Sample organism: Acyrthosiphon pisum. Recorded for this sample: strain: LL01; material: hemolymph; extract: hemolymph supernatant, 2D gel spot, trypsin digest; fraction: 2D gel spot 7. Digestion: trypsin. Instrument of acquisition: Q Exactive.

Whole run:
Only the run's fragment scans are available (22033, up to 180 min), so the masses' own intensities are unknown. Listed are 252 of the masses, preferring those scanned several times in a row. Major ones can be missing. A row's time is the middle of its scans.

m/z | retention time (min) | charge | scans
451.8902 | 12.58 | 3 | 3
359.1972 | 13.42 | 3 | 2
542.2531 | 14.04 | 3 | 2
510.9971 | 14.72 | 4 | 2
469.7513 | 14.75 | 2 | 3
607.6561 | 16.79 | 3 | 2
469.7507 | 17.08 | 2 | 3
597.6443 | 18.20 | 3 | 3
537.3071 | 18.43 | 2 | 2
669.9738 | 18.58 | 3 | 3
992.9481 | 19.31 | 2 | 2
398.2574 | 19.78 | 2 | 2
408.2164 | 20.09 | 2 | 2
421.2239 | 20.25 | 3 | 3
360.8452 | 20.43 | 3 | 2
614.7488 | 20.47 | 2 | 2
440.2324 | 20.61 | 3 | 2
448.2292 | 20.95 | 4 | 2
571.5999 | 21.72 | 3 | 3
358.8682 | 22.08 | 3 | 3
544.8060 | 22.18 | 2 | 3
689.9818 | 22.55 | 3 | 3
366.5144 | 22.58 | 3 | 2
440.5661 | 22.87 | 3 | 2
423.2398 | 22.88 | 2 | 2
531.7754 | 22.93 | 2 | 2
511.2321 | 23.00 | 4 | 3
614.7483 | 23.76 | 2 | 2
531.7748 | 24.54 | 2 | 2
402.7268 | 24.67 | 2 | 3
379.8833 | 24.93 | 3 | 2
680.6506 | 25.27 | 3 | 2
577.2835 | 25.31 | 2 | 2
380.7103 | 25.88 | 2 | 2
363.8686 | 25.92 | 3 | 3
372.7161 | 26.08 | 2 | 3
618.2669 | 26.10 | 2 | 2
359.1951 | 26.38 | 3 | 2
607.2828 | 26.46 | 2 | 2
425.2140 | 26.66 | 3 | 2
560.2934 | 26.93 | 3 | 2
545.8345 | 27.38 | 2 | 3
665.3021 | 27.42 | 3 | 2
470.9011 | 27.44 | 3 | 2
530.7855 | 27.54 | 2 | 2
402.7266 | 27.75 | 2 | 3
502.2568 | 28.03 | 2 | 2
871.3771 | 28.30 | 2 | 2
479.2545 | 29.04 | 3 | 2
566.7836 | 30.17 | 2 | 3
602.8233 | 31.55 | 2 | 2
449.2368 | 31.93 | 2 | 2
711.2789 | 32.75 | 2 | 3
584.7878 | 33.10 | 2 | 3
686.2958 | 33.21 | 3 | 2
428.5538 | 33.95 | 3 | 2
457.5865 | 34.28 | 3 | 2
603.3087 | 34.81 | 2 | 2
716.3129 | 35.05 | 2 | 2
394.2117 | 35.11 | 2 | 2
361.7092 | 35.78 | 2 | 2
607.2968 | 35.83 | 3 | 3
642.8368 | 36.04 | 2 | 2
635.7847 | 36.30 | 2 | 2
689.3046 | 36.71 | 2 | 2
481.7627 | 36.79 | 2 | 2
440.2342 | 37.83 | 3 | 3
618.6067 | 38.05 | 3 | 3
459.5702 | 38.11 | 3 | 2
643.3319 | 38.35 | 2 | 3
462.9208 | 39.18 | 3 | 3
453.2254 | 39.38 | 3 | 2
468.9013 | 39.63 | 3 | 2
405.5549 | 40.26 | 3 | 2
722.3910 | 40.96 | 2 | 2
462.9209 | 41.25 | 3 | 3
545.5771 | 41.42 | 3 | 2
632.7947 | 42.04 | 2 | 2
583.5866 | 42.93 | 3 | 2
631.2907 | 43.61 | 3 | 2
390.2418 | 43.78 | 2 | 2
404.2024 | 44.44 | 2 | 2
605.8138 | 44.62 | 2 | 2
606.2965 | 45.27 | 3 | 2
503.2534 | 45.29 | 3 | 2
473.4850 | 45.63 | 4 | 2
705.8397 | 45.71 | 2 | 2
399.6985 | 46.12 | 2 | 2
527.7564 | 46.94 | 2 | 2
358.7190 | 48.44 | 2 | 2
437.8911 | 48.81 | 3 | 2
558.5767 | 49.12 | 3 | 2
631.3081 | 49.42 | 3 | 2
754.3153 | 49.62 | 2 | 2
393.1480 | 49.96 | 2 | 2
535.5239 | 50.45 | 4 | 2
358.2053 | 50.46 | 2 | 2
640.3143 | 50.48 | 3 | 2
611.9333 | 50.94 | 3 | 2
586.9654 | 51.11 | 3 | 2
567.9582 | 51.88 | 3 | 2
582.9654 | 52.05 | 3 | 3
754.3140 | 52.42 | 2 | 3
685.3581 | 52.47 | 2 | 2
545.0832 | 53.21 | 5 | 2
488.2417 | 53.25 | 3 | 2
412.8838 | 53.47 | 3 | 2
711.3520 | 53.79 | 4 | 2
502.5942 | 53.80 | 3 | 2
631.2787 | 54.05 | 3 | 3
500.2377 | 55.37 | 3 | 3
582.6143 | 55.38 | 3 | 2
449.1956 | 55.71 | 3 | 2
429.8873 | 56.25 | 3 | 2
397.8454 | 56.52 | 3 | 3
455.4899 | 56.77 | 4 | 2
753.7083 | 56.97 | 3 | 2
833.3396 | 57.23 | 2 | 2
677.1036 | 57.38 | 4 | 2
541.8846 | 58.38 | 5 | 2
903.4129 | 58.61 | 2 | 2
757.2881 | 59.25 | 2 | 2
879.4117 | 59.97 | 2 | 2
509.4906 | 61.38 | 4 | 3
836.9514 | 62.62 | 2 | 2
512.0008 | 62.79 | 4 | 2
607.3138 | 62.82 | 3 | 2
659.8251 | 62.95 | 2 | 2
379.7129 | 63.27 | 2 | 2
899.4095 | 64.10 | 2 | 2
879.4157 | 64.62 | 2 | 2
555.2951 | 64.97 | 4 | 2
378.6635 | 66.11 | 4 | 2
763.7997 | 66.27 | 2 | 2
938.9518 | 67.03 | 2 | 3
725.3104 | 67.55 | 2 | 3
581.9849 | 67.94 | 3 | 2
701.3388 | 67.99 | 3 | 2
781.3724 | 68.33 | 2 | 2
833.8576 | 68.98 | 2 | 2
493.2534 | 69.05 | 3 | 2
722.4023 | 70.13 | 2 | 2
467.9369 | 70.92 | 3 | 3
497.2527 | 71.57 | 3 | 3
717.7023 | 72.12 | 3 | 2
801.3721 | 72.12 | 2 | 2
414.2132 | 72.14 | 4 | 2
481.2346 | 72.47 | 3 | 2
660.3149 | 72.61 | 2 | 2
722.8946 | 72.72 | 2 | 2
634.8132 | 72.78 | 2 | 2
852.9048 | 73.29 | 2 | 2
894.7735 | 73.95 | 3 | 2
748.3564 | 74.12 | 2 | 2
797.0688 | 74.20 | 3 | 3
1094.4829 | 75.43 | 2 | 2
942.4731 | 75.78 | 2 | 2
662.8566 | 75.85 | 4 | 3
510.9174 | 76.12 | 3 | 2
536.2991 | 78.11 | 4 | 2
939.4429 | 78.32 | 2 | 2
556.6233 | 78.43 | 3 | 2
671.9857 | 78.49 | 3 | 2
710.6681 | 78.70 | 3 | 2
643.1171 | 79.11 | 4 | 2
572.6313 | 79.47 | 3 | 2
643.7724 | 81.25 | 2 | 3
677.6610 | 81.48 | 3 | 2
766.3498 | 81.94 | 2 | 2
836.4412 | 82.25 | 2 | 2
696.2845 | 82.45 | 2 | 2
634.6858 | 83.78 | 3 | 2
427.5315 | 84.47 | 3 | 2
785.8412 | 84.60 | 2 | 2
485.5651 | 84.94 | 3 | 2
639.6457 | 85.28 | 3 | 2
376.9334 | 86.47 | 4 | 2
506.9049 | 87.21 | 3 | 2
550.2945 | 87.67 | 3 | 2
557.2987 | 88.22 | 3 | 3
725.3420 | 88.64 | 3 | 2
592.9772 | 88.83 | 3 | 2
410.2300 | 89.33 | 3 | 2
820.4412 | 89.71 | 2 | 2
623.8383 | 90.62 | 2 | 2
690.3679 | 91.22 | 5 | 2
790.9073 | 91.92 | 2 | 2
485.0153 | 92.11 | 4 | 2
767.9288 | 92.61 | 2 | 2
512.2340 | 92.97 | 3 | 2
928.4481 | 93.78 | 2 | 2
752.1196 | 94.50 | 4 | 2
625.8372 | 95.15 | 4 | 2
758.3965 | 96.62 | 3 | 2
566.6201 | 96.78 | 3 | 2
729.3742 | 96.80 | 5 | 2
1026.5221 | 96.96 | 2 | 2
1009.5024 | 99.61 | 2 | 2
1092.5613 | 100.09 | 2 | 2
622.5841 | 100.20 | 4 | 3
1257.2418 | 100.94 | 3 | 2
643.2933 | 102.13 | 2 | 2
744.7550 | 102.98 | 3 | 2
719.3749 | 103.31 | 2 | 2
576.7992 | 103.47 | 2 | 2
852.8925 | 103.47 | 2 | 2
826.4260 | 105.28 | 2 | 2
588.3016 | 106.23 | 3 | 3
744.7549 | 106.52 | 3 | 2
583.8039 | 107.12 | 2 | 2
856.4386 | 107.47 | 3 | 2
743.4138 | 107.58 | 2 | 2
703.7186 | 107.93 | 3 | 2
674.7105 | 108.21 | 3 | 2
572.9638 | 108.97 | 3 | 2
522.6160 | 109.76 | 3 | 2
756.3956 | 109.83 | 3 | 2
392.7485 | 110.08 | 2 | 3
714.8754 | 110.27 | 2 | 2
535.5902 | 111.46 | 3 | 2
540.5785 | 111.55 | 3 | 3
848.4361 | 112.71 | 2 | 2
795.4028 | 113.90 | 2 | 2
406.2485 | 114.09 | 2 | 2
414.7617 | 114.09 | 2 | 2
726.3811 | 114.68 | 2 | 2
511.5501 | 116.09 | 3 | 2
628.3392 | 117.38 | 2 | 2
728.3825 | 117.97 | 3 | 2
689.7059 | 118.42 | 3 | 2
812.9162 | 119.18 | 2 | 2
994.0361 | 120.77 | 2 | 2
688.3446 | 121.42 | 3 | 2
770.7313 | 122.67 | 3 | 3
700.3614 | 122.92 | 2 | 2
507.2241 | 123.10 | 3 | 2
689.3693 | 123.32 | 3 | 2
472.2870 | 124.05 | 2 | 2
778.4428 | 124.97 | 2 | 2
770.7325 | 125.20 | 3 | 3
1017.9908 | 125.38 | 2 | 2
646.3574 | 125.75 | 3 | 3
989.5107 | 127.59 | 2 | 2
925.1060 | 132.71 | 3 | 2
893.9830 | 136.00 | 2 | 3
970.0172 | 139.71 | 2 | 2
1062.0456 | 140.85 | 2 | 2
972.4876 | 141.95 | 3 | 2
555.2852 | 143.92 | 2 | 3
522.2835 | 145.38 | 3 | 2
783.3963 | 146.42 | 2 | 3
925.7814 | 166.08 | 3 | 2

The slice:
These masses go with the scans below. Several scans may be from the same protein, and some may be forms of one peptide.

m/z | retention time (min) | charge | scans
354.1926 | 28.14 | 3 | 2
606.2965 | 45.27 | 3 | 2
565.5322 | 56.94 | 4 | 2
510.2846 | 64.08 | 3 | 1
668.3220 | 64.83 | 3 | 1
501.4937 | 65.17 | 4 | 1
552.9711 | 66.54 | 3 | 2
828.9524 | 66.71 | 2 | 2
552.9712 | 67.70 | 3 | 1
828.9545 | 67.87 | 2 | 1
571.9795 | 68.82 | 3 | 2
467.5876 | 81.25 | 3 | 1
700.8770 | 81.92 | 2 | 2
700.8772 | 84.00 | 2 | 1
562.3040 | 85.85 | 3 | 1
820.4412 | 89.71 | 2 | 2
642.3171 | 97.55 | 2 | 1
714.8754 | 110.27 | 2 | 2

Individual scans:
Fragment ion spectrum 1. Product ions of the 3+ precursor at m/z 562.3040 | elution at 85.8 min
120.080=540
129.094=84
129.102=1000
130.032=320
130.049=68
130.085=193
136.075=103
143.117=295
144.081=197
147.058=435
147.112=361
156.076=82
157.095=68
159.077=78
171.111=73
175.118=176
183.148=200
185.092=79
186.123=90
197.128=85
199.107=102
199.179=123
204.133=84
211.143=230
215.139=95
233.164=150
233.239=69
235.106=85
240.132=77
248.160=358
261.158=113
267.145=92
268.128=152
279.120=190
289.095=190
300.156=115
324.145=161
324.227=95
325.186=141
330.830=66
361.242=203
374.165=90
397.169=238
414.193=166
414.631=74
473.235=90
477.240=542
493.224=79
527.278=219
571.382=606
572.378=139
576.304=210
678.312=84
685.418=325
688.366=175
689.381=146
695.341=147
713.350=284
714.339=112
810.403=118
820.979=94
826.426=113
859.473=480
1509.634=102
Suggested sequence: [Formyl]-QKELEGIC[Propionamide]NPIITK
Reliability: 0.85
Other possibilities: something else (0.15)
Interpreted peaks:
120.080=540 = ?
129.094=84 = ?
129.102=1000 = y1-H2O
130.032=320 = ?
130.049=68 = ?
130.085=193 = y1-NH3
136.075=103 = ?
143.117=295 = ?
144.081=197 = ?
147.058=435 = ?
147.112=361 = y1
156.076=82 = ?
157.095=68 = ?
159.077=78 = ?
171.111=73 = ?
175.118=176 = ?
183.148=200 = ?
185.092=79 = ?
186.123=90 = ?
197.128=85 = ?
199.107=102 = ?
199.179=123 = ?
204.133=84 = ?
211.143=230 = ?
215.139=95 = ?
233.164=150 = ?
233.239=69 = ?
235.106=85 = ?
240.132=77 = ?
248.160=358 = y2
261.158=113 = ?
267.145=92 = b2-H2O
268.128=152 = b2-NH3
279.120=190 = ?
289.095=190 = ?
300.156=115 = int. LEG
324.145=161 = ?
324.227=95 = int. PII
325.186=141 = int. NPI
330.830=66 = ?
361.242=203 = y3
374.165=90 = ?
397.169=238 = b3-NH3
414.193=166 = b3
414.631=74 = ?
473.235=90 = ?
477.240=542 = ?
493.224=79 = ?
527.278=219 = b4
571.382=606 = y5
572.378=139 = ?
576.304=210 = ?
678.312=84 = ?
685.418=325 = y6
688.366=175 = ?
689.381=146 = ?
695.341=147 = b6-H2O
713.350=284 = b6
714.339=112 = ?
810.403=118 = ?
820.979=94 = ?
826.426=113 = b7
859.473=480 = y7
1509.634=102 = ?

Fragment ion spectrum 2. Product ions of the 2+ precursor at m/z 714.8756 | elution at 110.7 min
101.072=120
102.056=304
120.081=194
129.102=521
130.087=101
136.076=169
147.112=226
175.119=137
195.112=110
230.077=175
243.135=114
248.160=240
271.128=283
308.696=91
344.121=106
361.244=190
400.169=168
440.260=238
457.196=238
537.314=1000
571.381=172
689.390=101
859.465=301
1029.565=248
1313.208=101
Relative to scan 1, the neutral mass is about 256.15 Da lighter. Shared peaks include that scan's y1, y2, y3, y5 and y7. Shifted by that mass: that scan's b4 to 271.128 (b2 here), b6 to 457.196 (b4 here).
Suggested sequence: [Formyl]-ELEGIC[Propionamide]NPIITK
Reliability: 0.90
Other possibilities: nothing close
Interpreted peaks:
101.072=120 = ?
102.056=304 = E immonium
120.081=194 = ?
129.102=521 = y1-H2O
130.087=101 = y1-NH3
136.076=169 = ?
147.112=226 = y1
175.119=137 = ?
195.112=110 = ?
230.077=175 = ?
243.135=114 = a2
248.160=240 = y2
271.128=283 = b2
308.696=91 = ?
344.121=106 = ?
361.244=190 = y3
400.169=168 = b3
440.260=238 = ?
457.196=238 = b4
537.314=1000 = ?
571.381=172 = y5
689.390=101 = ?
859.465=301 = y7
1029.565=248 = y9
1313.208=101 = ?

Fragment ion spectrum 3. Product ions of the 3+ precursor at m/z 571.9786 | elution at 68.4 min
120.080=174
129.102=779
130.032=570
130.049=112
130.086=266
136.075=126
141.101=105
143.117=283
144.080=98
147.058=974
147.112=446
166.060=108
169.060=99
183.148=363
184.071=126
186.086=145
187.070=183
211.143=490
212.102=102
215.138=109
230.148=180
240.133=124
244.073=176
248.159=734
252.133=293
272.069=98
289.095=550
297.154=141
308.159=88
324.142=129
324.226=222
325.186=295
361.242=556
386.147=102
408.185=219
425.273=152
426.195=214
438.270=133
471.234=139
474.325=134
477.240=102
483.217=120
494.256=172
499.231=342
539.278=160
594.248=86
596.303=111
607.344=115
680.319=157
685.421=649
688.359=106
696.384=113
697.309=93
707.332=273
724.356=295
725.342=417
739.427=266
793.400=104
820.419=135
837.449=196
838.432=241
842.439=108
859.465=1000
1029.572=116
Suggested sequence: [Carbamidomethyl]-QKELEGIC[Propionamide]NPIITK
Reliability: 0.35
Other possibilities: something else (0.65)
Interpreted peaks:
120.080=174 = ?
129.102=779 = y1-H2O
130.032=570 = ?
130.049=112 = ?
130.086=266 = y1-NH3
136.075=126 = ?
141.101=105 = ?
143.117=283 = ?
144.080=98 = ?
147.058=974 = ?
147.112=446 = y1
166.060=108 = ?
169.060=99 = ?
183.148=363 = ?
184.071=126 = ?
186.086=145 = b1
187.070=183 = ?
211.143=490 = ?
212.102=102 = ?
215.138=109 = ?
230.148=180 = y2-H2O
240.133=124 = ?
244.073=176 = ?
248.159=734 = y2
252.133=293 = ?
272.069=98 = ?
289.095=550 = ?
297.154=141 = b2-NH3
308.159=88 = ?
324.142=129 = ?
324.226=222 = int. PII
325.186=295 = int. NPI
361.242=556 = y3
386.147=102 = int. C[Propionamide]NP
408.185=219 = ?
425.273=152 = int. PIIT
426.195=214 = b3-NH3
438.270=133 = int. NPII
471.234=139 = ?
474.325=134 = y4
477.240=102 = ?
483.217=120 = ?
494.256=172 = ?
499.231=342 = int. IC[Propionamide]NP
539.278=160 = b4-NH3
594.248=86 = ?
596.303=111 = ?
607.344=115 = ?
680.319=157 = ?
685.421=649 = y6
688.359=106 = ?
696.384=113 = ?
697.309=93 = ?
707.332=273 = ?
724.356=295 = b6-H2O
725.342=417 = b6-NH3
739.427=266 = ?
793.400=104 = ?
820.419=135 = ?
837.449=196 = b7-H2O
838.432=241 = b7-NH3
842.439=108 = y7-NH3
859.465=1000 = y7
1029.572=116 = y9

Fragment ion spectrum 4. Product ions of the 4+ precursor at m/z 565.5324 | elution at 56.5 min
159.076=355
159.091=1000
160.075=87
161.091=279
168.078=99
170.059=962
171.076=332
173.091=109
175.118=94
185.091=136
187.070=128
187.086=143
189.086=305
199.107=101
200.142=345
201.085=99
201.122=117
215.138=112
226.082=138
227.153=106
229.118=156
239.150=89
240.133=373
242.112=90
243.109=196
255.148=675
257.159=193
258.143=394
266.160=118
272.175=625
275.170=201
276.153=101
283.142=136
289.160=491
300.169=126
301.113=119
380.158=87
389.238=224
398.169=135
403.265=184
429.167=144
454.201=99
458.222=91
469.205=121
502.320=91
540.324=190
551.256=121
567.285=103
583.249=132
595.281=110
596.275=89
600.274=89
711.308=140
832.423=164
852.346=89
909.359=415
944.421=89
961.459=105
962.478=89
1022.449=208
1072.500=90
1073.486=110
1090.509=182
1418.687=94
Suggested sequence: WLDANQLAEKEEYEHKQK
Reliability: 0.99
Other possibilities: nothing close
Interpreted peaks:
159.076=355 = ?
159.091=1000 = W immonium
160.075=87 = ?
161.091=279 = ?
168.078=99 = ?
170.059=962 = ?
171.076=332 = ?
173.091=109 = ?
175.118=94 = ?
185.091=136 = ?
187.070=128 = ?
187.086=143 = ?
189.086=305 = ?
199.107=101 = ?
200.142=345 = ?
201.085=99 = ?
201.122=117 = ?
215.138=112 = ?
226.082=138 = ?
227.153=106 = ?
229.118=156 = ?
239.150=89 = ?
240.133=373 = ?
242.112=90 = ?
243.109=196 = ?
255.148=675 = ?
257.159=193 = y2-H2O
258.143=394 = y2-NH3
266.160=118 = ?
272.175=625 = a2
275.170=201 = y2
276.153=101 = ?
283.142=136 = ?
289.160=491 = ?
300.169=126 = b2
301.113=119 = int. DAN
380.158=87 = ?
389.238=224 = ?
398.169=135 = ?
403.265=184 = y3
429.167=144 = ?
454.201=99 = ?
458.222=91 = int. AEKE
469.205=121 = ?
502.320=91 = ?
540.324=190 = y4
551.256=121 = ?
567.285=103 = ?
583.249=132 = b5-NH3
595.281=110 = ?
596.275=89 = ?
600.274=89 = b5
711.308=140 = b6-NH3
832.423=164 = y6
852.346=89 = ?
909.359=415 = ?
944.421=89 = ?
961.459=105 = y7
962.478=89 = ?
1022.449=208 = ?
1072.500=90 = y8-H2O
1073.486=110 = y8-NH3
1090.509=182 = y8
1418.687=94 = y11

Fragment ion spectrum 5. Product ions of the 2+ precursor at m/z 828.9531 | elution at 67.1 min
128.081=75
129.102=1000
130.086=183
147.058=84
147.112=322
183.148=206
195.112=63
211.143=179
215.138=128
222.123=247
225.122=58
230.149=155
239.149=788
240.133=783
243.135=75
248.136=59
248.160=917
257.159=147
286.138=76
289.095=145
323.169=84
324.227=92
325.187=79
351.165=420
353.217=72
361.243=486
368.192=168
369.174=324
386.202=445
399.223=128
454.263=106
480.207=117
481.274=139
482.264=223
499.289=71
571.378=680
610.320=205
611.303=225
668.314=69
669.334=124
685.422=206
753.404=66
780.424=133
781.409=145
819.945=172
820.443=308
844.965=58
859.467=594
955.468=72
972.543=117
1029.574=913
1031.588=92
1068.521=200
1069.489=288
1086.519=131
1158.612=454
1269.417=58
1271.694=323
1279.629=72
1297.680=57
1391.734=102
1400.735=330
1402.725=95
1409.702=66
Relative to scan 1, the neutral mass is about 28.00 Da lighter. Shared peaks include scan 1's y1, y2, y3, y5, y6 and y7. Shifted by that mass: scan 1's b3 to 386.202, b4 to 499.289.
Suggested sequence: QKELEGIC[Propionamide]NPIITK
Reliability: 0.99
Other possibilities: nothing close
Interpreted peaks:
128.081=75 = ?
129.102=1000 = y1-H2O
130.086=183 = y1-NH3
147.058=84 = ?
147.112=322 = y1
183.148=206 = int. PI-CO
195.112=63 = ?
211.143=179 = int. PI
215.138=128 = int. IT
222.123=247 = ?
225.122=58 = int. EL-H2O
230.149=155 = y2-H2O
239.149=788 = b2-H2O
240.133=783 = b2-NH3
243.135=75 = int. EL
248.136=59 = ?
248.160=917 = y2
257.159=147 = b2
286.138=76 = ?
289.095=145 = int. C[Propionamide]N
323.169=84 = ?
324.227=92 = int. PII
325.187=79 = int. NPI
351.165=420 = ?
353.217=72 = ?
361.243=486 = y3
368.192=168 = b3-H2O
369.174=324 = b3-NH3
386.202=445 = b3
399.223=128 = ?
454.263=106 = ?
480.207=117 = ?
481.274=139 = b4-H2O
482.264=223 = b4-NH3
499.289=71 = b4
571.378=680 = y5
610.320=205 = b5-H2O
611.303=225 = b5-NH3
668.314=69 = b6-NH3
669.334=124 = ?
685.422=206 = y6
753.404=66 = ?
780.424=133 = b7-H2O
781.409=145 = b7-NH3
819.945=172 = precursor-H2O^2
820.443=308 = precursor-NH3^2
844.965=58 = ?
859.467=594 = y7
955.468=72 = ?
972.543=117 = y8
1029.574=913 = y9
1031.588=92 = ?
1068.521=200 = b9-H2O
1069.489=288 = b9-NH3
1086.519=131 = b9
1158.612=454 = y10
1269.417=58 = ?
1271.694=323 = y11
1279.629=72 = b11-NH3
1297.680=57 = ?
1391.734=102 = b12-H2O
1400.735=330 = y12
1402.725=95 = ?
1409.702=66 = ?

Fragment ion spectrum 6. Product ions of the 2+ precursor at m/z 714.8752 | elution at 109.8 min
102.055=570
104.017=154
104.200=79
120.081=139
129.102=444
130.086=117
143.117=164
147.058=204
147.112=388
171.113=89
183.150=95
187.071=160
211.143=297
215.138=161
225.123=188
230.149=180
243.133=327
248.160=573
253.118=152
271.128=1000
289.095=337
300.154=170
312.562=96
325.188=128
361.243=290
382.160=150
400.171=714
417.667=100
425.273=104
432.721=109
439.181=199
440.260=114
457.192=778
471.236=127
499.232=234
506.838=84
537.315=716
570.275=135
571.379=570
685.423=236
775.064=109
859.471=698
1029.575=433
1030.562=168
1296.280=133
The same precursor as scan 2. Recurring here: that scan's b3, b4, y1, y2, y3, y5, y7 and y9.
Suggested sequence: [Formyl]-ELEGIC[Propionamide]NPIITK
Reliability: 0.85
Other possibilities: something else (0.15)
Interpreted peaks:
102.055=570 = E immonium
104.017=154 = ?
104.200=79 = ?
120.081=139 = ?
129.102=444 = y1-H2O
130.086=117 = y1-NH3
143.117=164 = int. GI-CO
147.058=204 = ?
147.112=388 = y1
171.113=89 = int. GI
183.150=95 = int. PI-CO
187.071=160 = int. EG
211.143=297 = int. PI
215.138=161 = int. IT
225.123=188 = ?
230.149=180 = y2-H2O
243.133=327 = a2
248.160=573 = y2
253.118=152 = b2-H2O
271.128=1000 = b2
289.095=337 = int. C[Propionamide]N
300.154=170 = int. LEG
312.562=96 = ?
325.188=128 = int. NPI
361.243=290 = y3
382.160=150 = b3-H2O
400.171=714 = b3
417.667=100 = ?
425.273=104 = int. PIIT
432.721=109 = ?
439.181=199 = b4-H2O
440.260=114 = ?
457.192=778 = b4
471.236=127 = ?
499.232=234 = int. IC[Propionamide]NP
506.838=84 = ?
537.315=716 = ?
570.275=135 = b5
571.379=570 = y5
685.423=236 = y6
775.064=109 = ?
859.471=698 = y7
1029.575=433 = y9
1030.562=168 = ?
1296.280=133 = ?

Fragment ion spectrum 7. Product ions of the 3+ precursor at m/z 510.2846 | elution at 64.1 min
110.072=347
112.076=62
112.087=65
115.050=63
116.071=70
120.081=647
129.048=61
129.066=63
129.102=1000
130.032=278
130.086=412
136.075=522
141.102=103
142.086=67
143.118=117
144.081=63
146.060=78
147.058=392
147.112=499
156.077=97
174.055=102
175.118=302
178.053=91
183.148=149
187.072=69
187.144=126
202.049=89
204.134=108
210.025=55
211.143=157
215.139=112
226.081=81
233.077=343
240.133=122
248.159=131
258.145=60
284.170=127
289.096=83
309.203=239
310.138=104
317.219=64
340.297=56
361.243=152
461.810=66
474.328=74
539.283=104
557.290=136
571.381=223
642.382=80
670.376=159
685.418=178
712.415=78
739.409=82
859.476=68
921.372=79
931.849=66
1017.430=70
Compared with scan 5, this peptide measures about 128.06 Da lighter. Recurring here: scan 5's y1, y2, y3, y5, y6 and y7. Shifted by that mass: that scan's b3 to 258.145 (b2 here).
Suggested sequence: KELEGIC[Propionamide]NPIITK
Reliability: 0.99
Other possibilities: nothing close
Interpreted peaks:
110.072=347 = ?
112.076=62 = ?
112.087=65 = ?
115.050=63 = ?
116.071=70 = y2-NH3^2
120.081=647 = ?
129.048=61 = ?
129.066=63 = ?
129.102=1000 = y1-H2O
130.032=278 = ?
130.086=412 = y1-NH3
136.075=522 = ?
141.102=103 = ?
142.086=67 = ?
143.118=117 = ?
144.081=63 = ?
146.060=78 = ?
147.058=392 = ?
147.112=499 = y1
156.077=97 = ?
174.055=102 = ?
175.118=302 = ?
178.053=91 = ?
183.148=149 = ?
187.072=69 = ?
187.144=126 = ?
202.049=89 = ?
204.134=108 = ?
210.025=55 = ?
211.143=157 = ?
215.139=112 = ?
226.081=81 = ?
233.077=343 = ?
240.133=122 = b2-H2O
248.159=131 = y2
258.145=60 = b2
284.170=127 = ?
289.096=83 = ?
309.203=239 = ?
310.138=104 = ?
317.219=64 = ?
340.297=56 = ?
361.243=152 = y3
461.810=66 = ?
474.328=74 = y4
539.283=104 = b5-H2O
557.290=136 = b5
571.381=223 = y5
642.382=80 = a6
670.376=159 = b6
685.418=178 = y6
712.415=78 = ?
739.409=82 = ?
859.476=68 = y7
921.372=79 = ?
931.849=66 = ?
1017.430=70 = ?

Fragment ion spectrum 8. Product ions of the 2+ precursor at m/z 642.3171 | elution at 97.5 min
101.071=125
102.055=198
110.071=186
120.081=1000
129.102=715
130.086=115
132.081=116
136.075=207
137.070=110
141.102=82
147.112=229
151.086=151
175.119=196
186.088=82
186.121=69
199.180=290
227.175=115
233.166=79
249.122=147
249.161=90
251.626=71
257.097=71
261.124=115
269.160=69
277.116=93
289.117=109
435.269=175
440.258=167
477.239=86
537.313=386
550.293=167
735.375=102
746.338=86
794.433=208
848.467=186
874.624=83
Suggested sequence: none found

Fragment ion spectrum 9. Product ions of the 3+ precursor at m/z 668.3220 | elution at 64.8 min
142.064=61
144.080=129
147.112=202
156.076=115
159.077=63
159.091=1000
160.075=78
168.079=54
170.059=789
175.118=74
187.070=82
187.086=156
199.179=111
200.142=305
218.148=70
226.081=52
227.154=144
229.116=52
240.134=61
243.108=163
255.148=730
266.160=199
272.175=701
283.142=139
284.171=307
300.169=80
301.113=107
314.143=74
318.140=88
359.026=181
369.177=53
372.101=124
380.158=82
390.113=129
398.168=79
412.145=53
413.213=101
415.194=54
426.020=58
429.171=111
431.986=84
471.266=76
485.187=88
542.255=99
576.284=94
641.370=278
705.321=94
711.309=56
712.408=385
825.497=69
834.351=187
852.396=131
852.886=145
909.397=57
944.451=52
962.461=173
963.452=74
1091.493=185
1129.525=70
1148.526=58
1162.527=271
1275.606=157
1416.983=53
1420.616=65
Relative to scan 4, this peptide measures about 256.16 Da lighter. The peaks in common include that scan's b2. Shifted by that mass: that scan's y3 to 147.112 (y1 here), y4 to 284.171 (y2 here), y8 to 834.351 (y6 here), y11 to 1162.527 (y9 here).
Suggested sequence: WLDANQLAEKEEYEHK
Reliability: 0.99
Other possibilities: nothing close
Interpreted peaks:
142.064=61 = ?
144.080=129 = ?
147.112=202 = y1
156.076=115 = ?
159.077=63 = ?
159.091=1000 = W immonium
160.075=78 = ?
168.079=54 = ?
170.059=789 = ?
175.118=74 = ?
187.070=82 = ?
187.086=156 = ?
199.179=111 = ?
200.142=305 = ?
218.148=70 = ?
226.081=52 = ?
227.154=144 = ?
229.116=52 = ?
240.134=61 = ?
243.108=163 = ?
255.148=730 = ?
266.160=199 = y2-H2O
272.175=701 = a2
283.142=139 = ?
284.171=307 = y2
300.169=80 = b2
301.113=107 = int. DAN
314.143=74 = int. ANQ
318.140=88 = ?
359.026=181 = ?
369.177=53 = ?
372.101=124 = ?
380.158=82 = ?
390.113=129 = ?
398.168=79 = ?
412.145=53 = ?
413.213=101 = y3
415.194=54 = b3
426.020=58 = ?
429.171=111 = int. DANQ
431.986=84 = ?
471.266=76 = ?
485.187=88 = ?
542.255=99 = ?
576.284=94 = y4
641.370=278 = ?
705.321=94 = y5
711.309=56 = b6-NH3
712.408=385 = ?
825.497=69 = ?
834.351=187 = y6
852.396=131 = y14^2
852.886=145 = ?
909.397=57 = ?
944.451=52 = y7-H2O
962.461=173 = y7
963.452=74 = ?
1091.493=185 = y8
1129.525=70 = ?
1148.526=58 = ?
1162.527=271 = y9
1275.606=157 = y10
1416.983=53 = ?
1420.616=65 = ?

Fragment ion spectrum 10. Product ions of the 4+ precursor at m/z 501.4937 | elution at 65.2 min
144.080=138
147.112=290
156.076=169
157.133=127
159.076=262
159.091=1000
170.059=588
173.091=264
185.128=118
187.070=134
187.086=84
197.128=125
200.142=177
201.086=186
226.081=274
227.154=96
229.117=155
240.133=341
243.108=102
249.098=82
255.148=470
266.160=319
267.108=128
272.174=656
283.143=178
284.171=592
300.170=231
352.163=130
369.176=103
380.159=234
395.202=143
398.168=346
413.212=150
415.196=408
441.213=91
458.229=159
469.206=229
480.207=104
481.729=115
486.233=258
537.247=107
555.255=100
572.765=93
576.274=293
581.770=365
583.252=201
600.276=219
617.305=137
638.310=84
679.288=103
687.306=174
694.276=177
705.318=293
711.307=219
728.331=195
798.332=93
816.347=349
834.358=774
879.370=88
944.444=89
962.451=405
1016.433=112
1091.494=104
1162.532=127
Same neutral mass as scan 9, at another charge and at about the same time. Recurring here: scan 9's y2, y3, y4, y5, y6, y7, y8 and y9.
Suggested sequence: WLDANQLAEKEEYEHK
Reliability: 0.99
Other possibilities: nothing close
Interpreted peaks:
144.080=138 = ?
147.112=290 = y1
156.076=169 = ?
157.133=127 = int. LA-CO
159.076=262 = int. DA-CO
159.091=1000 = W immonium
170.059=588 = ?
173.091=264 = int. AE-CO
185.128=118 = int. LA
187.070=134 = int. DA
187.086=84 = ?
197.128=125 = ?
200.142=177 = ?
201.086=186 = int. AE
226.081=274 = ?
227.154=96 = ?
229.117=155 = int. LD
240.133=341 = ?
243.108=102 = int. NQ
249.098=82 = int. EH-H2O
255.148=470 = ?
266.160=319 = y2-H2O
267.108=128 = int. EH
272.174=656 = a2
283.143=178 = ?
284.171=592 = y2
300.170=231 = b2
352.163=130 = ?
369.176=103 = ?
380.159=234 = ?
395.202=143 = y3-H2O
398.168=346 = ?
413.212=150 = y3
415.196=408 = b3
441.213=91 = ?
458.229=159 = ?
469.206=229 = ?
480.207=104 = ?
481.729=115 = y7^2
486.233=258 = b4
537.247=107 = y8-H2O^2
555.255=100 = ?
572.765=93 = y9-H2O^2
576.274=293 = y4
581.770=365 = y9^2
583.252=201 = b5-NH3
600.276=219 = b5
617.305=137 = ?
638.310=84 = y10^2
679.288=103 = ?
687.306=174 = y5-H2O
694.276=177 = ?
705.318=293 = y5
711.307=219 = b6-NH3
728.331=195 = b6
798.332=93 = ?
816.347=349 = y6-H2O
834.358=774 = y6
879.370=88 = ?
944.444=89 = y7-H2O
962.451=405 = y7
1016.433=112 = ?
1091.494=104 = y8
1162.532=127 = y9

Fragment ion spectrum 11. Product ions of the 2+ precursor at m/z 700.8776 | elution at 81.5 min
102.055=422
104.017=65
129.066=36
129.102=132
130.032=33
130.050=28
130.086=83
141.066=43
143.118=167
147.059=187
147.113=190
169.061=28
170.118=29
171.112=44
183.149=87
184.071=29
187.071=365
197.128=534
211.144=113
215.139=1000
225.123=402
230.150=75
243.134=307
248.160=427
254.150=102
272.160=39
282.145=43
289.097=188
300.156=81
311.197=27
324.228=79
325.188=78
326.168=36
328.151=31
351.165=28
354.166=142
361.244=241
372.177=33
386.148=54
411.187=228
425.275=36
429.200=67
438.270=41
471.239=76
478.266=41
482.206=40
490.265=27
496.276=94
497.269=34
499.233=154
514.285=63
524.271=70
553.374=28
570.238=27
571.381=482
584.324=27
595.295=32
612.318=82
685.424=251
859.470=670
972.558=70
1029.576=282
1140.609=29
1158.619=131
Against scan 6, the neutral mass is about 28.00 Da lighter. Recurring here: scan 6's y1, y2, y3, y5, y6, y7 and y9. Moved by the same mass: scan 6's b2 to 243.134, b3 to 372.177, b4 to 429.200.
Suggested sequence: ELEGIC[Propionamide]NPIITK
Reliability: 0.99
Other possibilities: nothing close
Interpreted peaks:
102.055=422 = a1
104.017=65 = ?
129.066=36 = ?
129.102=132 = y1-H2O
130.032=33 = ?
130.050=28 = ?
130.086=83 = y1-NH3
141.066=43 = ?
143.118=167 = int. GI-CO
147.059=187 = ?
147.113=190 = y1
169.061=28 = int. EG-H2O
170.118=29 = ?
171.112=44 = int. GI
183.149=87 = int. PI-CO
184.071=29 = ?
187.071=365 = int. EG
197.128=534 = ?
211.144=113 = int. PI
215.139=1000 = a2
225.123=402 = b2-H2O
230.150=75 = y2-H2O
243.134=307 = b2
248.160=427 = y2
254.150=102 = ?
272.160=39 = ?
282.145=43 = int. LEG-H2O
289.097=188 = int. C[Propionamide]N
300.156=81 = int. LEG
311.197=27 = ?
324.228=79 = int. PII
325.188=78 = int. NPI
326.168=36 = ?
328.151=31 = ?
351.165=28 = ?
354.166=142 = b3-H2O
361.244=241 = y3
372.177=33 = b3
386.148=54 = int. C[Propionamide]NP
411.187=228 = b4-H2O
425.275=36 = int. PIIT
429.200=67 = b4
438.270=41 = int. NPII
471.239=76 = ?
478.266=41 = y8-NH3^2
482.206=40 = ?
490.265=27 = ?
496.276=94 = ?
497.269=34 = ?
499.233=154 = int. IC[Propionamide]NP
514.285=63 = ?
524.271=70 = b5-H2O
553.374=28 = y5-H2O
570.238=27 = ?
571.381=482 = y5
584.324=27 = ?
595.295=32 = ?
612.318=82 = ?
685.424=251 = y6
859.470=670 = y7
972.558=70 = y8
1029.576=282 = y9
1140.609=29 = y10-H2O
1158.619=131 = y10

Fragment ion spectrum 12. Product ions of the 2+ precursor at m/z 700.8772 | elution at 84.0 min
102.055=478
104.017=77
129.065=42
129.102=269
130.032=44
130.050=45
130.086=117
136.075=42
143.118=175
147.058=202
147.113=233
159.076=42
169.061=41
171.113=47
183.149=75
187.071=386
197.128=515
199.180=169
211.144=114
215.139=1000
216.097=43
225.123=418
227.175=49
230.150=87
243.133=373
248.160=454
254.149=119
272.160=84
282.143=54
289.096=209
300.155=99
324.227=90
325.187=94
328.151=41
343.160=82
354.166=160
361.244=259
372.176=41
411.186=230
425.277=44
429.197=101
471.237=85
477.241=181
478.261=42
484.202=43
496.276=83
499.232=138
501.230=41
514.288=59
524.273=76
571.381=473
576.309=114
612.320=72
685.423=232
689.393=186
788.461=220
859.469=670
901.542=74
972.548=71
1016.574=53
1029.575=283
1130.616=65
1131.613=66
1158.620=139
The same precursor as scan 11, but 2 min later. The peaks in common include that scan's y2, y3, y5, y6, y7, y8, y9 and y10.
Suggested sequence: ELEGIC[Propionamide]NPIITK
Reliability: 0.99
Other possibilities: nothing close
Interpreted peaks:
102.055=478 = a1
104.017=77 = ?
129.065=42 = ?
129.102=269 = y1-H2O
130.032=44 = ?
130.050=45 = ?
130.086=117 = y1-NH3
136.075=42 = ?
143.118=175 = int. GI-CO
147.058=202 = ?
147.113=233 = y1
159.076=42 = int. EG-CO
169.061=41 = int. EG-H2O
171.113=47 = int. GI
183.149=75 = int. PI-CO
187.071=386 = int. EG
197.128=515 = ?
199.180=169 = int. II-CO
211.144=114 = int. PI
215.139=1000 = a2
216.097=43 = ?
225.123=418 = b2-H2O
227.175=49 = int. II
230.150=87 = y2-H2O
243.133=373 = b2
248.160=454 = y2
254.149=119 = ?
272.160=84 = ?
282.143=54 = int. LEG-H2O
289.096=209 = int. C[Propionamide]N
300.155=99 = int. LEG
324.227=90 = int. PII
325.187=94 = int. NPI
328.151=41 = ?
343.160=82 = ?
354.166=160 = b3-H2O
361.244=259 = y3
372.176=41 = b3
411.186=230 = b4-H2O
425.277=44 = int. PIIT
429.197=101 = b4
471.237=85 = ?
477.241=181 = ?
478.261=42 = ?
484.202=43 = ?
496.276=83 = ?
499.232=138 = int. IC[Propionamide]NP
501.230=41 = ?
514.288=59 = ?
524.273=76 = b5-H2O
571.381=473 = y5
576.309=114 = ?
612.320=72 = ?
685.423=232 = y6
689.393=186 = ?
788.461=220 = ?
859.469=670 = y7
901.542=74 = ?
972.548=71 = y8
1016.574=53 = ?
1029.575=283 = y9
1130.616=65 = ?
1131.613=66 = ?
1158.620=139 = y10

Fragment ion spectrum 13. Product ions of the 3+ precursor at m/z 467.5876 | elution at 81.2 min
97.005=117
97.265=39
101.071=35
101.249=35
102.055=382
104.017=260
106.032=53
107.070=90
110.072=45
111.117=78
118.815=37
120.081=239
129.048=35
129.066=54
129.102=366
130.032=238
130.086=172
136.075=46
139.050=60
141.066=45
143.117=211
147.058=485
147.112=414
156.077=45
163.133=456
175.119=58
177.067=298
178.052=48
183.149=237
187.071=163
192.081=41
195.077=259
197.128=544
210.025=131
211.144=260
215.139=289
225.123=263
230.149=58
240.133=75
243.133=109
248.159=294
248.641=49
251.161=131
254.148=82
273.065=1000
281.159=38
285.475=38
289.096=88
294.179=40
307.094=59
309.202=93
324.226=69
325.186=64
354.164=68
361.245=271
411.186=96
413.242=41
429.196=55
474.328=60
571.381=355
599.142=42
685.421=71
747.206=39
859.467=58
Same neutral mass as scan 11, at another charge and at about the same time. The peaks in common include scan 11's b2, b4, y1, y2, y3, y5, y6 and y7.
Suggested sequence: ELEGIC[Propionamide]NPIITK
Reliability: 0.99
Other possibilities: nothing close
Interpreted peaks:
97.005=117 = ?
97.265=39 = ?
101.071=35 = ?
101.249=35 = ?
102.055=382 = a1
104.017=260 = ?
106.032=53 = ?
107.070=90 = ?
110.072=45 = ?
111.117=78 = ?
118.815=37 = ?
120.081=239 = ?
129.048=35 = ?
129.066=54 = ?
129.102=366 = y1-H2O
130.032=238 = ?
130.086=172 = y1-NH3
136.075=46 = ?
139.050=60 = ?
141.066=45 = ?
143.117=211 = ?
147.058=485 = ?
147.112=414 = y1
156.077=45 = ?
163.133=456 = ?
175.119=58 = ?
177.067=298 = ?
178.052=48 = ?
183.149=237 = ?
187.071=163 = ?
192.081=41 = ?
195.077=259 = ?
197.128=544 = ?
210.025=131 = ?
211.144=260 = ?
215.139=289 = a2
225.123=263 = b2-H2O
230.149=58 = y2-H2O
240.133=75 = ?
243.133=109 = b2
248.159=294 = y2
248.641=49 = ?
251.161=131 = ?
254.148=82 = ?
273.065=1000 = ?
281.159=38 = ?
285.475=38 = ?
289.096=88 = ?
294.179=40 = ?
307.094=59 = ?
309.202=93 = ?
324.226=69 = int. PII
325.186=64 = int. NPI
354.164=68 = b3-H2O
361.245=271 = y3
411.186=96 = b4-H2O
413.242=41 = ?
429.196=55 = b4
474.328=60 = y4
571.381=355 = y5
599.142=42 = ?
685.421=71 = y6
747.206=39 = ?
859.467=58 = y7

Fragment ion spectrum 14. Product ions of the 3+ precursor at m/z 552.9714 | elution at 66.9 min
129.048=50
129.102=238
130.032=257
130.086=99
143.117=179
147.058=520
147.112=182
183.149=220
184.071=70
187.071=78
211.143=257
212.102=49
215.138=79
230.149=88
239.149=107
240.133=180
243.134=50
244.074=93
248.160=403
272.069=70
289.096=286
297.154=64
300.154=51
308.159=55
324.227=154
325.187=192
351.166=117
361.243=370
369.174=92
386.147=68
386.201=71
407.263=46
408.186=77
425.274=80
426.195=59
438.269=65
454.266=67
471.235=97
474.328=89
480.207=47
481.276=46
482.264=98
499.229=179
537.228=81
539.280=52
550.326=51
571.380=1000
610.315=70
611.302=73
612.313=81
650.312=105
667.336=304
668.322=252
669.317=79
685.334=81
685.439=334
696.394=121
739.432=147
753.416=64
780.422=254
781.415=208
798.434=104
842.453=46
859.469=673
Same neutral mass as scan 5, at another charge and at about the same time. Shared peaks include that scan's b3, y1, y2, y3, y5 and y7.
Suggested sequence: QKELEGIC[Propionamide]NPIITK
Reliability: 0.99
Other possibilities: nothing close
Interpreted peaks:
129.048=50 = ?
129.102=238 = y1-H2O
130.032=257 = ?
130.086=99 = y1-NH3
143.117=179 = ?
147.058=520 = ?
147.112=182 = y1
183.149=220 = int. PI-CO
184.071=70 = ?
187.071=78 = int. EG
211.143=257 = int. PI
212.102=49 = int. NP
215.138=79 = int. IT
230.149=88 = y2-H2O
239.149=107 = b2-H2O
240.133=180 = b2-NH3
243.134=50 = int. EL
244.074=93 = ?
248.160=403 = y2
272.069=70 = ?
289.096=286 = int. C[Propionamide]N
297.154=64 = ?
300.154=51 = int. LEG
308.159=55 = ?
324.227=154 = int. PII
325.187=192 = int. NPI
351.166=117 = ?
361.243=370 = y3
369.174=92 = b3-NH3
386.147=68 = int. C[Propionamide]NP
386.201=71 = b3
407.263=46 = ?
408.186=77 = ?
425.274=80 = int. PIIT
426.195=59 = ?
438.269=65 = int. NPII
454.266=67 = ?
471.235=97 = ?
474.328=89 = y4
480.207=47 = ?
481.276=46 = b4-H2O
482.264=98 = b4-NH3
499.229=179 = int. IC[Propionamide]NP
537.228=81 = ?
539.280=52 = ?
550.326=51 = ?
571.380=1000 = y5
610.315=70 = b5-H2O
611.302=73 = b5-NH3
612.313=81 = ?
650.312=105 = ?
667.336=304 = b6-H2O
668.322=252 = b6-NH3
669.317=79 = ?
685.334=81 = ?
685.439=334 = ?
696.394=121 = ?
739.432=147 = ?
753.416=64 = ?
780.422=254 = b7-H2O
781.415=208 = ?
798.434=104 = b7
842.453=46 = ?
859.469=673 = y7

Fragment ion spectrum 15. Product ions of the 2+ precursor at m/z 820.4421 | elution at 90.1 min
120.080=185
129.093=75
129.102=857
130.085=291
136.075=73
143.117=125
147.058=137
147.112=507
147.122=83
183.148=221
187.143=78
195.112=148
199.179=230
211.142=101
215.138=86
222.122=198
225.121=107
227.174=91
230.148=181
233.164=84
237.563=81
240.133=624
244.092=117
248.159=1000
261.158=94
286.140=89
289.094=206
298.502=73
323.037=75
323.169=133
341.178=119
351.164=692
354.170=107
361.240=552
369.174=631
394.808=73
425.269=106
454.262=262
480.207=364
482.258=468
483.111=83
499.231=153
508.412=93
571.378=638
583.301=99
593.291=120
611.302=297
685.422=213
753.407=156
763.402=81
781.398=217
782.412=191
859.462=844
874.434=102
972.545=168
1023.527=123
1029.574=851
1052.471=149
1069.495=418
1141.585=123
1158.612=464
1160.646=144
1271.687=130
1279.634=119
Relative to scan 5, this peptide measures about 17.02 Da lighter. The peaks in common include scan 5's y3, y5, y6, y7, y8, y9, y10 and y11. Shifted by that mass: scan 5's b2 to 240.133, b3 to 369.174, b4 to 482.258, b9 to 1069.495.
Suggested sequence: [Gln->pyro-Glu]-QKELEGIC[Propionamide]NPIITK
Reliability: 0.99
Other possibilities: nothing close
Interpreted peaks:
120.080=185 = ?
129.093=75 = ?
129.102=857 = y1-H2O
130.085=291 = y1-NH3
136.075=73 = ?
143.117=125 = ?
147.058=137 = ?
147.112=507 = y1
147.122=83 = ?
183.148=221 = int. PI-CO
187.143=78 = int. IT-CO
195.112=148 = ?
199.179=230 = int. II-CO
211.142=101 = int. PI
215.138=86 = int. IT
222.122=198 = b2-H2O
225.121=107 = ?
227.174=91 = int. II
230.148=181 = y2-H2O
233.164=84 = ?
237.563=81 = ?
240.133=624 = b2
244.092=117 = ?
248.159=1000 = y2
261.158=94 = ?
286.140=89 = ?
289.094=206 = int. C[Propionamide]N
298.502=73 = ?
323.037=75 = ?
323.169=133 = ?
341.178=119 = a3
351.164=692 = b3-H2O
354.170=107 = ?
361.240=552 = y3
369.174=631 = b3
394.808=73 = ?
425.269=106 = ?
454.262=262 = a4
480.207=364 = ?
482.258=468 = b4
483.111=83 = ?
499.231=153 = int. IC[Propionamide]NP
508.412=93 = ?
571.378=638 = y5
583.301=99 = ?
593.291=120 = b5-H2O
611.302=297 = b5
685.422=213 = y6
753.407=156 = a7
763.402=81 = b7-H2O
781.398=217 = b7
782.412=191 = ?
859.462=844 = y7
874.434=102 = ?
972.545=168 = y8
1023.527=123 = ?
1029.574=851 = y9
1052.471=149 = b9-NH3
1069.495=418 = b9
1141.585=123 = y10-NH3
1158.612=464 = y10
1160.646=144 = ?
1271.687=130 = y11
1279.634=119 = b11

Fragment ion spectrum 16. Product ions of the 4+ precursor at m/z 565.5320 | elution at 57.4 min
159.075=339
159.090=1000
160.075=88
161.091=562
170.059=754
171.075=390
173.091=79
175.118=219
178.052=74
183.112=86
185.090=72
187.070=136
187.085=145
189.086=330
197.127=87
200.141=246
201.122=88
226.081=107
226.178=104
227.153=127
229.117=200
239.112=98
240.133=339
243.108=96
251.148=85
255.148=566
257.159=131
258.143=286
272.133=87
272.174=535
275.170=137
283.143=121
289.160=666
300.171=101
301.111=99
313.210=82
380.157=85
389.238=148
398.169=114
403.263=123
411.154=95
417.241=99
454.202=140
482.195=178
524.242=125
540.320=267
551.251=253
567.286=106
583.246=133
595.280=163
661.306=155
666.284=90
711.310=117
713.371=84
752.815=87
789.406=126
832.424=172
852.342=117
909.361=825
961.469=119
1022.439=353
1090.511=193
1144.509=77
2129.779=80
Same precursor as scan 4. Recurring here: that scan's b2, y2, y3, y4, y6, y7 and y8.
Suggested sequence: WLDANQLAEKEEYEHKQK
Reliability: 0.90
Other possibilities: nothing close
Interpreted peaks:
159.075=339 = ?
159.090=1000 = W immonium
160.075=88 = ?
161.091=562 = ?
170.059=754 = ?
171.075=390 = ?
173.091=79 = ?
175.118=219 = ?
178.052=74 = ?
183.112=86 = ?
185.090=72 = ?
187.070=136 = ?
187.085=145 = ?
189.086=330 = ?
197.127=87 = ?
200.141=246 = ?
201.122=88 = ?
226.081=107 = ?
226.178=104 = ?
227.153=127 = ?
229.117=200 = ?
239.112=98 = ?
240.133=339 = ?
243.108=96 = ?
251.148=85 = ?
255.148=566 = ?
257.159=131 = y2-H2O
258.143=286 = y2-NH3
272.133=87 = ?
272.174=535 = a2
275.170=137 = y2
283.143=121 = ?
289.160=666 = ?
300.171=101 = b2
301.111=99 = int. DAN
313.210=82 = ?
380.157=85 = ?
389.238=148 = ?
398.169=114 = ?
403.263=123 = y3
411.154=95 = ?
417.241=99 = ?
454.202=140 = ?
482.195=178 = ?
524.242=125 = ?
540.320=267 = y4
551.251=253 = ?
567.286=106 = ?
583.246=133 = b5-NH3
595.280=163 = ?
661.306=155 = ?
666.284=90 = ?
711.310=117 = b6-NH3
713.371=84 = ?
752.815=87 = ?
789.406=126 = ?
832.424=172 = y6
852.342=117 = ?
909.361=825 = ?
961.469=119 = y7
1022.439=353 = ?
1090.511=193 = y8
1144.509=77 = ?
2129.779=80 = ?

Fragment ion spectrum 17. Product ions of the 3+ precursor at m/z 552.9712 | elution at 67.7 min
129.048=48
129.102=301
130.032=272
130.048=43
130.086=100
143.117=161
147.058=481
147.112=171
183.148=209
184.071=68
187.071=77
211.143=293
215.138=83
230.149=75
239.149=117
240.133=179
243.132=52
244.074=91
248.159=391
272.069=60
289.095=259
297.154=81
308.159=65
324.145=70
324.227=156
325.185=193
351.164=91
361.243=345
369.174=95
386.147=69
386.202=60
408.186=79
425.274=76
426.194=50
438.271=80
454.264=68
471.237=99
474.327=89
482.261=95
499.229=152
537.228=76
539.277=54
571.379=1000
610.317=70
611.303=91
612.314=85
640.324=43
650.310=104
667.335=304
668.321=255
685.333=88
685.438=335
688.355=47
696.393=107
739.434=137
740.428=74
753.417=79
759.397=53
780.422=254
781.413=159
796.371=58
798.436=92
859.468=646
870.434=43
The same neutral mass as scan 5, in a different charge state. Shared peaks include that scan's b3, y1, y2, y3, y5 and y7.
Suggested sequence: QKELEGIC[Propionamide]NPIITK
Reliability: 0.99
Other possibilities: nothing close
Interpreted peaks:
129.048=48 = ?
129.102=301 = y1-H2O
130.032=272 = ?
130.048=43 = ?
130.086=100 = y1-NH3
143.117=161 = ?
147.058=481 = ?
147.112=171 = y1
183.148=209 = int. PI-CO
184.071=68 = ?
187.071=77 = int. EG
211.143=293 = int. PI
215.138=83 = int. IT
230.149=75 = y2-H2O
239.149=117 = b2-H2O
240.133=179 = b2-NH3
243.132=52 = int. EL
244.074=91 = ?
248.159=391 = y2
272.069=60 = ?
289.095=259 = int. C[Propionamide]N
297.154=81 = ?
308.159=65 = ?
324.145=70 = ?
324.227=156 = int. PII
325.185=193 = int. NPI
351.164=91 = ?
361.243=345 = y3
369.174=95 = b3-NH3
386.147=69 = int. C[Propionamide]NP
386.202=60 = b3
408.186=79 = ?
425.274=76 = int. PIIT
426.194=50 = ?
438.271=80 = int. NPII
454.264=68 = ?
471.237=99 = ?
474.327=89 = y4
482.261=95 = b4-NH3
499.229=152 = int. IC[Propionamide]NP
537.228=76 = ?
539.277=54 = ?
571.379=1000 = y5
610.317=70 = b5-H2O
611.303=91 = b5-NH3
612.314=85 = ?
640.324=43 = b11-NH3^2
650.310=104 = ?
667.335=304 = b6-H2O
668.321=255 = b6-NH3
685.333=88 = ?
685.438=335 = ?
688.355=47 = ?
696.393=107 = ?
739.434=137 = ?
740.428=74 = ?
753.417=79 = ?
759.397=53 = ?
780.422=254 = b7-H2O
781.413=159 = b7-NH3
796.371=58 = ?
798.436=92 = b7
859.468=646 = y7
870.434=43 = ?

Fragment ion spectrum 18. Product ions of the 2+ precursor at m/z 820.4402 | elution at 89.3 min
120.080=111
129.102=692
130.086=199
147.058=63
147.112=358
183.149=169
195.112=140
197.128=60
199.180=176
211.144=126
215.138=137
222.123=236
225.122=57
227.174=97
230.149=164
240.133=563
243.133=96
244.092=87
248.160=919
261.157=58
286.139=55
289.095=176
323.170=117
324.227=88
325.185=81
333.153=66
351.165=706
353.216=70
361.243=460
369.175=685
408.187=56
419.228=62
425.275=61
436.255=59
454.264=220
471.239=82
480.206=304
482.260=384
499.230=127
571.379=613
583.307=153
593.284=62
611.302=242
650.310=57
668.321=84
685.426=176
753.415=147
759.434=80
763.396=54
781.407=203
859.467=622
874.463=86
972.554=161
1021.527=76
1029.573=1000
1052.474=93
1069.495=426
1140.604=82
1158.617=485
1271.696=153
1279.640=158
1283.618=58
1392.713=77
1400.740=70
The same precursor as scan 15. Recurring here: scan 15's y3, y5, y6, y7, y8, y9, y10 and y11.
Suggested sequence: [Gln->pyro-Glu]-QKELEGIC[Propionamide]NPIITK
Reliability: 0.99
Other possibilities: nothing close
Interpreted peaks:
120.080=111 = ?
129.102=692 = y1-H2O
130.086=199 = y1-NH3
147.058=63 = ?
147.112=358 = y1
183.149=169 = int. PI-CO
195.112=140 = ?
197.128=60 = int. IT-H2O
199.180=176 = int. II-CO
211.144=126 = int. PI
215.138=137 = int. IT
222.123=236 = b2-H2O
225.122=57 = int. EL-H2O
227.174=97 = int. II
230.149=164 = y2-H2O
240.133=563 = b2
243.133=96 = int. EL
244.092=87 = ?
248.160=919 = y2
261.157=58 = ?
286.139=55 = ?
289.095=176 = int. C[Propionamide]N
323.170=117 = ?
324.227=88 = int. PII
325.185=81 = int. NPI
333.153=66 = ?
351.165=706 = b3-H2O
353.216=70 = ?
361.243=460 = y3
369.175=685 = b3
408.187=56 = ?
419.228=62 = ?
425.275=61 = int. PIIT
436.255=59 = ?
454.264=220 = a4
471.239=82 = ?
480.206=304 = ?
482.260=384 = b4
499.230=127 = int. IC[Propionamide]NP
571.379=613 = y5
583.307=153 = a5
593.284=62 = ?
611.302=242 = b5
650.310=57 = b6-H2O
668.321=84 = b6
685.426=176 = y6
753.415=147 = a7
759.434=80 = ?
763.396=54 = b7-H2O
781.407=203 = b7
859.467=622 = y7
874.463=86 = ?
972.554=161 = y8
1021.527=76 = ?
1029.573=1000 = y9
1052.474=93 = b9-NH3
1069.495=426 = b9
1140.604=82 = y10-H2O
1158.617=485 = y10
1271.696=153 = y11
1279.640=158 = b11
1283.618=58 = ?
1392.713=77 = b12
1400.740=70 = y12

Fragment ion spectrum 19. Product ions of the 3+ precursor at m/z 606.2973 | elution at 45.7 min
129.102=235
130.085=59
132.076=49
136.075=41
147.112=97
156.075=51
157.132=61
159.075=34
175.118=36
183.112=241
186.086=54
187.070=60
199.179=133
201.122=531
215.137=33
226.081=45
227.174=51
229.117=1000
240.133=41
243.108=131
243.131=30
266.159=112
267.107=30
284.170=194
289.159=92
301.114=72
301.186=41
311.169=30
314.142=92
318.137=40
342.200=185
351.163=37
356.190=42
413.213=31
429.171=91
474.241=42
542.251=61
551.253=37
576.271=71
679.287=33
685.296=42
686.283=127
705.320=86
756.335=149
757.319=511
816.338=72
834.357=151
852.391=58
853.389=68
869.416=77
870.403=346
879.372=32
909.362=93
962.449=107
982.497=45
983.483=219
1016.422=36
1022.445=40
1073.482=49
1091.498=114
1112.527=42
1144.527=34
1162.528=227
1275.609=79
Relative to scan 9, this peptide measures about 186.07 Da lighter. The peaks in common include that scan's y4, y5, y6, y7, y8, y9, y10 and y14^2. Moved by the same mass: scan 9's b3 to 229.117 (b2 here).
Suggested sequence: LDANQLAEKEEYEHK
Reliability: 0.99
Other possibilities: nothing close
Interpreted peaks:
129.102=235 = y1-H2O
130.085=59 = y1-NH3
132.076=49 = ?
136.075=41 = Y immonium
147.112=97 = y1
156.075=51 = ?
157.132=61 = ?
159.075=34 = int. DA-CO
175.118=36 = ?
183.112=241 = ?
186.086=54 = int. AN
187.070=60 = int. DA
199.179=133 = ?
201.122=531 = a2
215.137=33 = ?
226.081=45 = ?
227.174=51 = ?
229.117=1000 = b2
240.133=41 = ?
243.108=131 = int. NQ
243.131=30 = ?
266.159=112 = y2-H2O
267.107=30 = int. EH
284.170=194 = y2
289.159=92 = ?
301.114=72 = int. DAN
301.186=41 = ?
311.169=30 = ?
314.142=92 = int. ANQ
318.137=40 = ?
342.200=185 = ?
351.163=37 = ?
356.190=42 = int. NQL
413.213=31 = y3
429.171=91 = int. DANQ
474.241=42 = ?
542.251=61 = b5
551.253=37 = ?
576.271=71 = y4
679.287=33 = ?
685.296=42 = ?
686.283=127 = ?
705.320=86 = y5
756.335=149 = ?
757.319=511 = ?
816.338=72 = y6-H2O
834.357=151 = y6
852.391=58 = y14^2
853.389=68 = ?
869.416=77 = ?
870.403=346 = ?
879.372=32 = ?
909.362=93 = ?
962.449=107 = y7
982.497=45 = ?
983.483=219 = ?
1016.422=36 = ?
1022.445=40 = ?
1073.482=49 = y8-H2O
1091.498=114 = y8
1112.527=42 = ?
1144.527=34 = y9-H2O
1162.528=227 = y9
1275.609=79 = y10

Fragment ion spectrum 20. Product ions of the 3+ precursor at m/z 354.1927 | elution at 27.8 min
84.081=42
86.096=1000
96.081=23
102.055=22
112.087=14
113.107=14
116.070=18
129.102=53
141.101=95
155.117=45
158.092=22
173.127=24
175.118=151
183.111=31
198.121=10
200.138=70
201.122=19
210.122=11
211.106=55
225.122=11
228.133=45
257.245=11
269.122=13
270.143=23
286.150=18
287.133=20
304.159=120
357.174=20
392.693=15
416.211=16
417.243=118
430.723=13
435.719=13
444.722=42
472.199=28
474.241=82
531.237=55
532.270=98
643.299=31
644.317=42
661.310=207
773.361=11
Suggested sequence: no reliable match

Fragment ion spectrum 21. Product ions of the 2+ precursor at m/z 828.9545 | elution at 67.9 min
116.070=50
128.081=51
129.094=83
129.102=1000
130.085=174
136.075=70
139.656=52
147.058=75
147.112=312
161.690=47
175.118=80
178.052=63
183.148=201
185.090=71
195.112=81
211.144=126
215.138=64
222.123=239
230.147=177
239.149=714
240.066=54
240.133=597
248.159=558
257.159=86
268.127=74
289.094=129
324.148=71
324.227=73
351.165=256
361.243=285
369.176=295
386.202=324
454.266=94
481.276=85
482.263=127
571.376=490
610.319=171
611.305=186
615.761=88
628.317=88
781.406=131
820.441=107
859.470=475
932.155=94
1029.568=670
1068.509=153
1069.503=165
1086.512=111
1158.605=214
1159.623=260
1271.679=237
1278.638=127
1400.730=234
The same neutral mass as scan 14, in a different charge state. The peaks in common include that scan's b3, y1, y2, y3, y5 and y7.
Suggested sequence: QKELEGIC[Propionamide]NPIITK
Reliability: 0.99
Other possibilities: nothing close
Interpreted peaks:
116.070=50 = ?
128.081=51 = ?
129.094=83 = ?
129.102=1000 = y1-H2O
130.085=174 = y1-NH3
136.075=70 = ?
139.656=52 = ?
147.058=75 = ?
147.112=312 = y1
161.690=47 = ?
175.118=80 = ?
178.052=63 = ?
183.148=201 = int. PI-CO
185.090=71 = ?
195.112=81 = ?
211.144=126 = int. PI
215.138=64 = int. IT
222.123=239 = ?
230.147=177 = y2-H2O
239.149=714 = b2-H2O
240.066=54 = ?
240.133=597 = b2-NH3
248.159=558 = y2
257.159=86 = b2
268.127=74 = ?
289.094=129 = int. C[Propionamide]N
324.148=71 = ?
324.227=73 = int. PII
351.165=256 = ?
361.243=285 = y3
369.176=295 = b3-NH3
386.202=324 = b3
454.266=94 = ?
481.276=85 = b4-H2O
482.263=127 = b4-NH3
571.376=490 = y5
610.319=171 = b5-H2O
611.305=186 = b5-NH3
615.761=88 = ?
628.317=88 = b5
781.406=131 = b7-NH3
820.441=107 = precursor-NH3^2
859.470=475 = y7
932.155=94 = ?
1029.568=670 = y9
1068.509=153 = b9-H2O
1069.503=165 = b9-NH3
1086.512=111 = b9
1158.605=214 = y10
1159.623=260 = ?
1271.679=237 = y11
1278.638=127 = b11-H2O
1400.730=234 = y12

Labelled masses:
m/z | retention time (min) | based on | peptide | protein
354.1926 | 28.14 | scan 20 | unknown | -
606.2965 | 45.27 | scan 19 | LDANQLAEKEEYEHK | Heat shock 70 kDa protein cognate 4 (A0A8R2A6W2)
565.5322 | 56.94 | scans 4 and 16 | WLDANQLAEKEEYEHKQK | Heat shock 70 kDa protein cognate 4 (A0A8R2A6W2)
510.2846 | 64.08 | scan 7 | KELEGIC[Propionamide]NPIITK | Heat shock 70 kDa protein cognate 4 (A0A8R2A6W2)
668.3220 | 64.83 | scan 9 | WLDANQLAEKEEYEHK | Heat shock 70 kDa protein cognate 4 (A0A8R2A6W2)
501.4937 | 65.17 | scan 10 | WLDANQLAEKEEYEHK | Heat shock 70 kDa protein cognate 4 (A0A8R2A6W2)
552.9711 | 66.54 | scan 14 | QKELEGIC[Propionamide]NPIITK | Heat shock 70 kDa protein cognate 4 (A0A8R2A6W2)
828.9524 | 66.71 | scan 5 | QKELEGIC[Propionamide]NPIITK | Heat shock 70 kDa protein cognate 4 (A0A8R2A6W2)
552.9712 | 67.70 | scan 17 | QKELEGIC[Propionamide]NPIITK | Heat shock 70 kDa protein cognate 4 (A0A8R2A6W2)
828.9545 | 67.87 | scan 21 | QKELEGIC[Propionamide]NPIITK | Heat shock 70 kDa protein cognate 4 (A0A8R2A6W2)
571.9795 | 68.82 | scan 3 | [Carbamidomethyl]-QKELEGIC[Propionamide]NPIITK (only a guess) | Heat shock 70 kDa protein cognate 4 (A0A8R2A6W2), if the peptide is right
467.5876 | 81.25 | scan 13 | ELEGIC[Propionamide]NPIITK | Heat shock 70 kDa protein cognate 4 (A0A8R2A6W2)
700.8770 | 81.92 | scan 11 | ELEGIC[Propionamide]NPIITK | Heat shock 70 kDa protein cognate 4 (A0A8R2A6W2)
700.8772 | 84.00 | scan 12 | ELEGIC[Propionamide]NPIITK | Heat shock 70 kDa protein cognate 4 (A0A8R2A6W2)
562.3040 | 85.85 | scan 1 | [Formyl]-QKELEGIC[Propionamide]NPIITK | Heat shock 70 kDa protein cognate 4 (A0A8R2A6W2)
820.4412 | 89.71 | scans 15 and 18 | [Gln->pyro-Glu]-QKELEGIC[Propionamide]NPIITK | Heat shock 70 kDa protein cognate 4 (A0A8R2A6W2)
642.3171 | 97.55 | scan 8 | unknown | -
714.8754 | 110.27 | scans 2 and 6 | [Formyl]-ELEGIC[Propionamide]NPIITK | Heat shock 70 kDa protein cognate 4 (A0A8R2A6W2)

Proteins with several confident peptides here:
- Scans 1, 2, 4, 5, 6, 7, 9, 10, 11, 12, 13, 14, 15, 16, 17, 18, 19 and 21: 6 peptides of Heat shock 70 kDa protein cognate 4 (A0A8R2A6W2). These scans cover residues 581-610 of its 654 residues. Scan 3 may belong here too.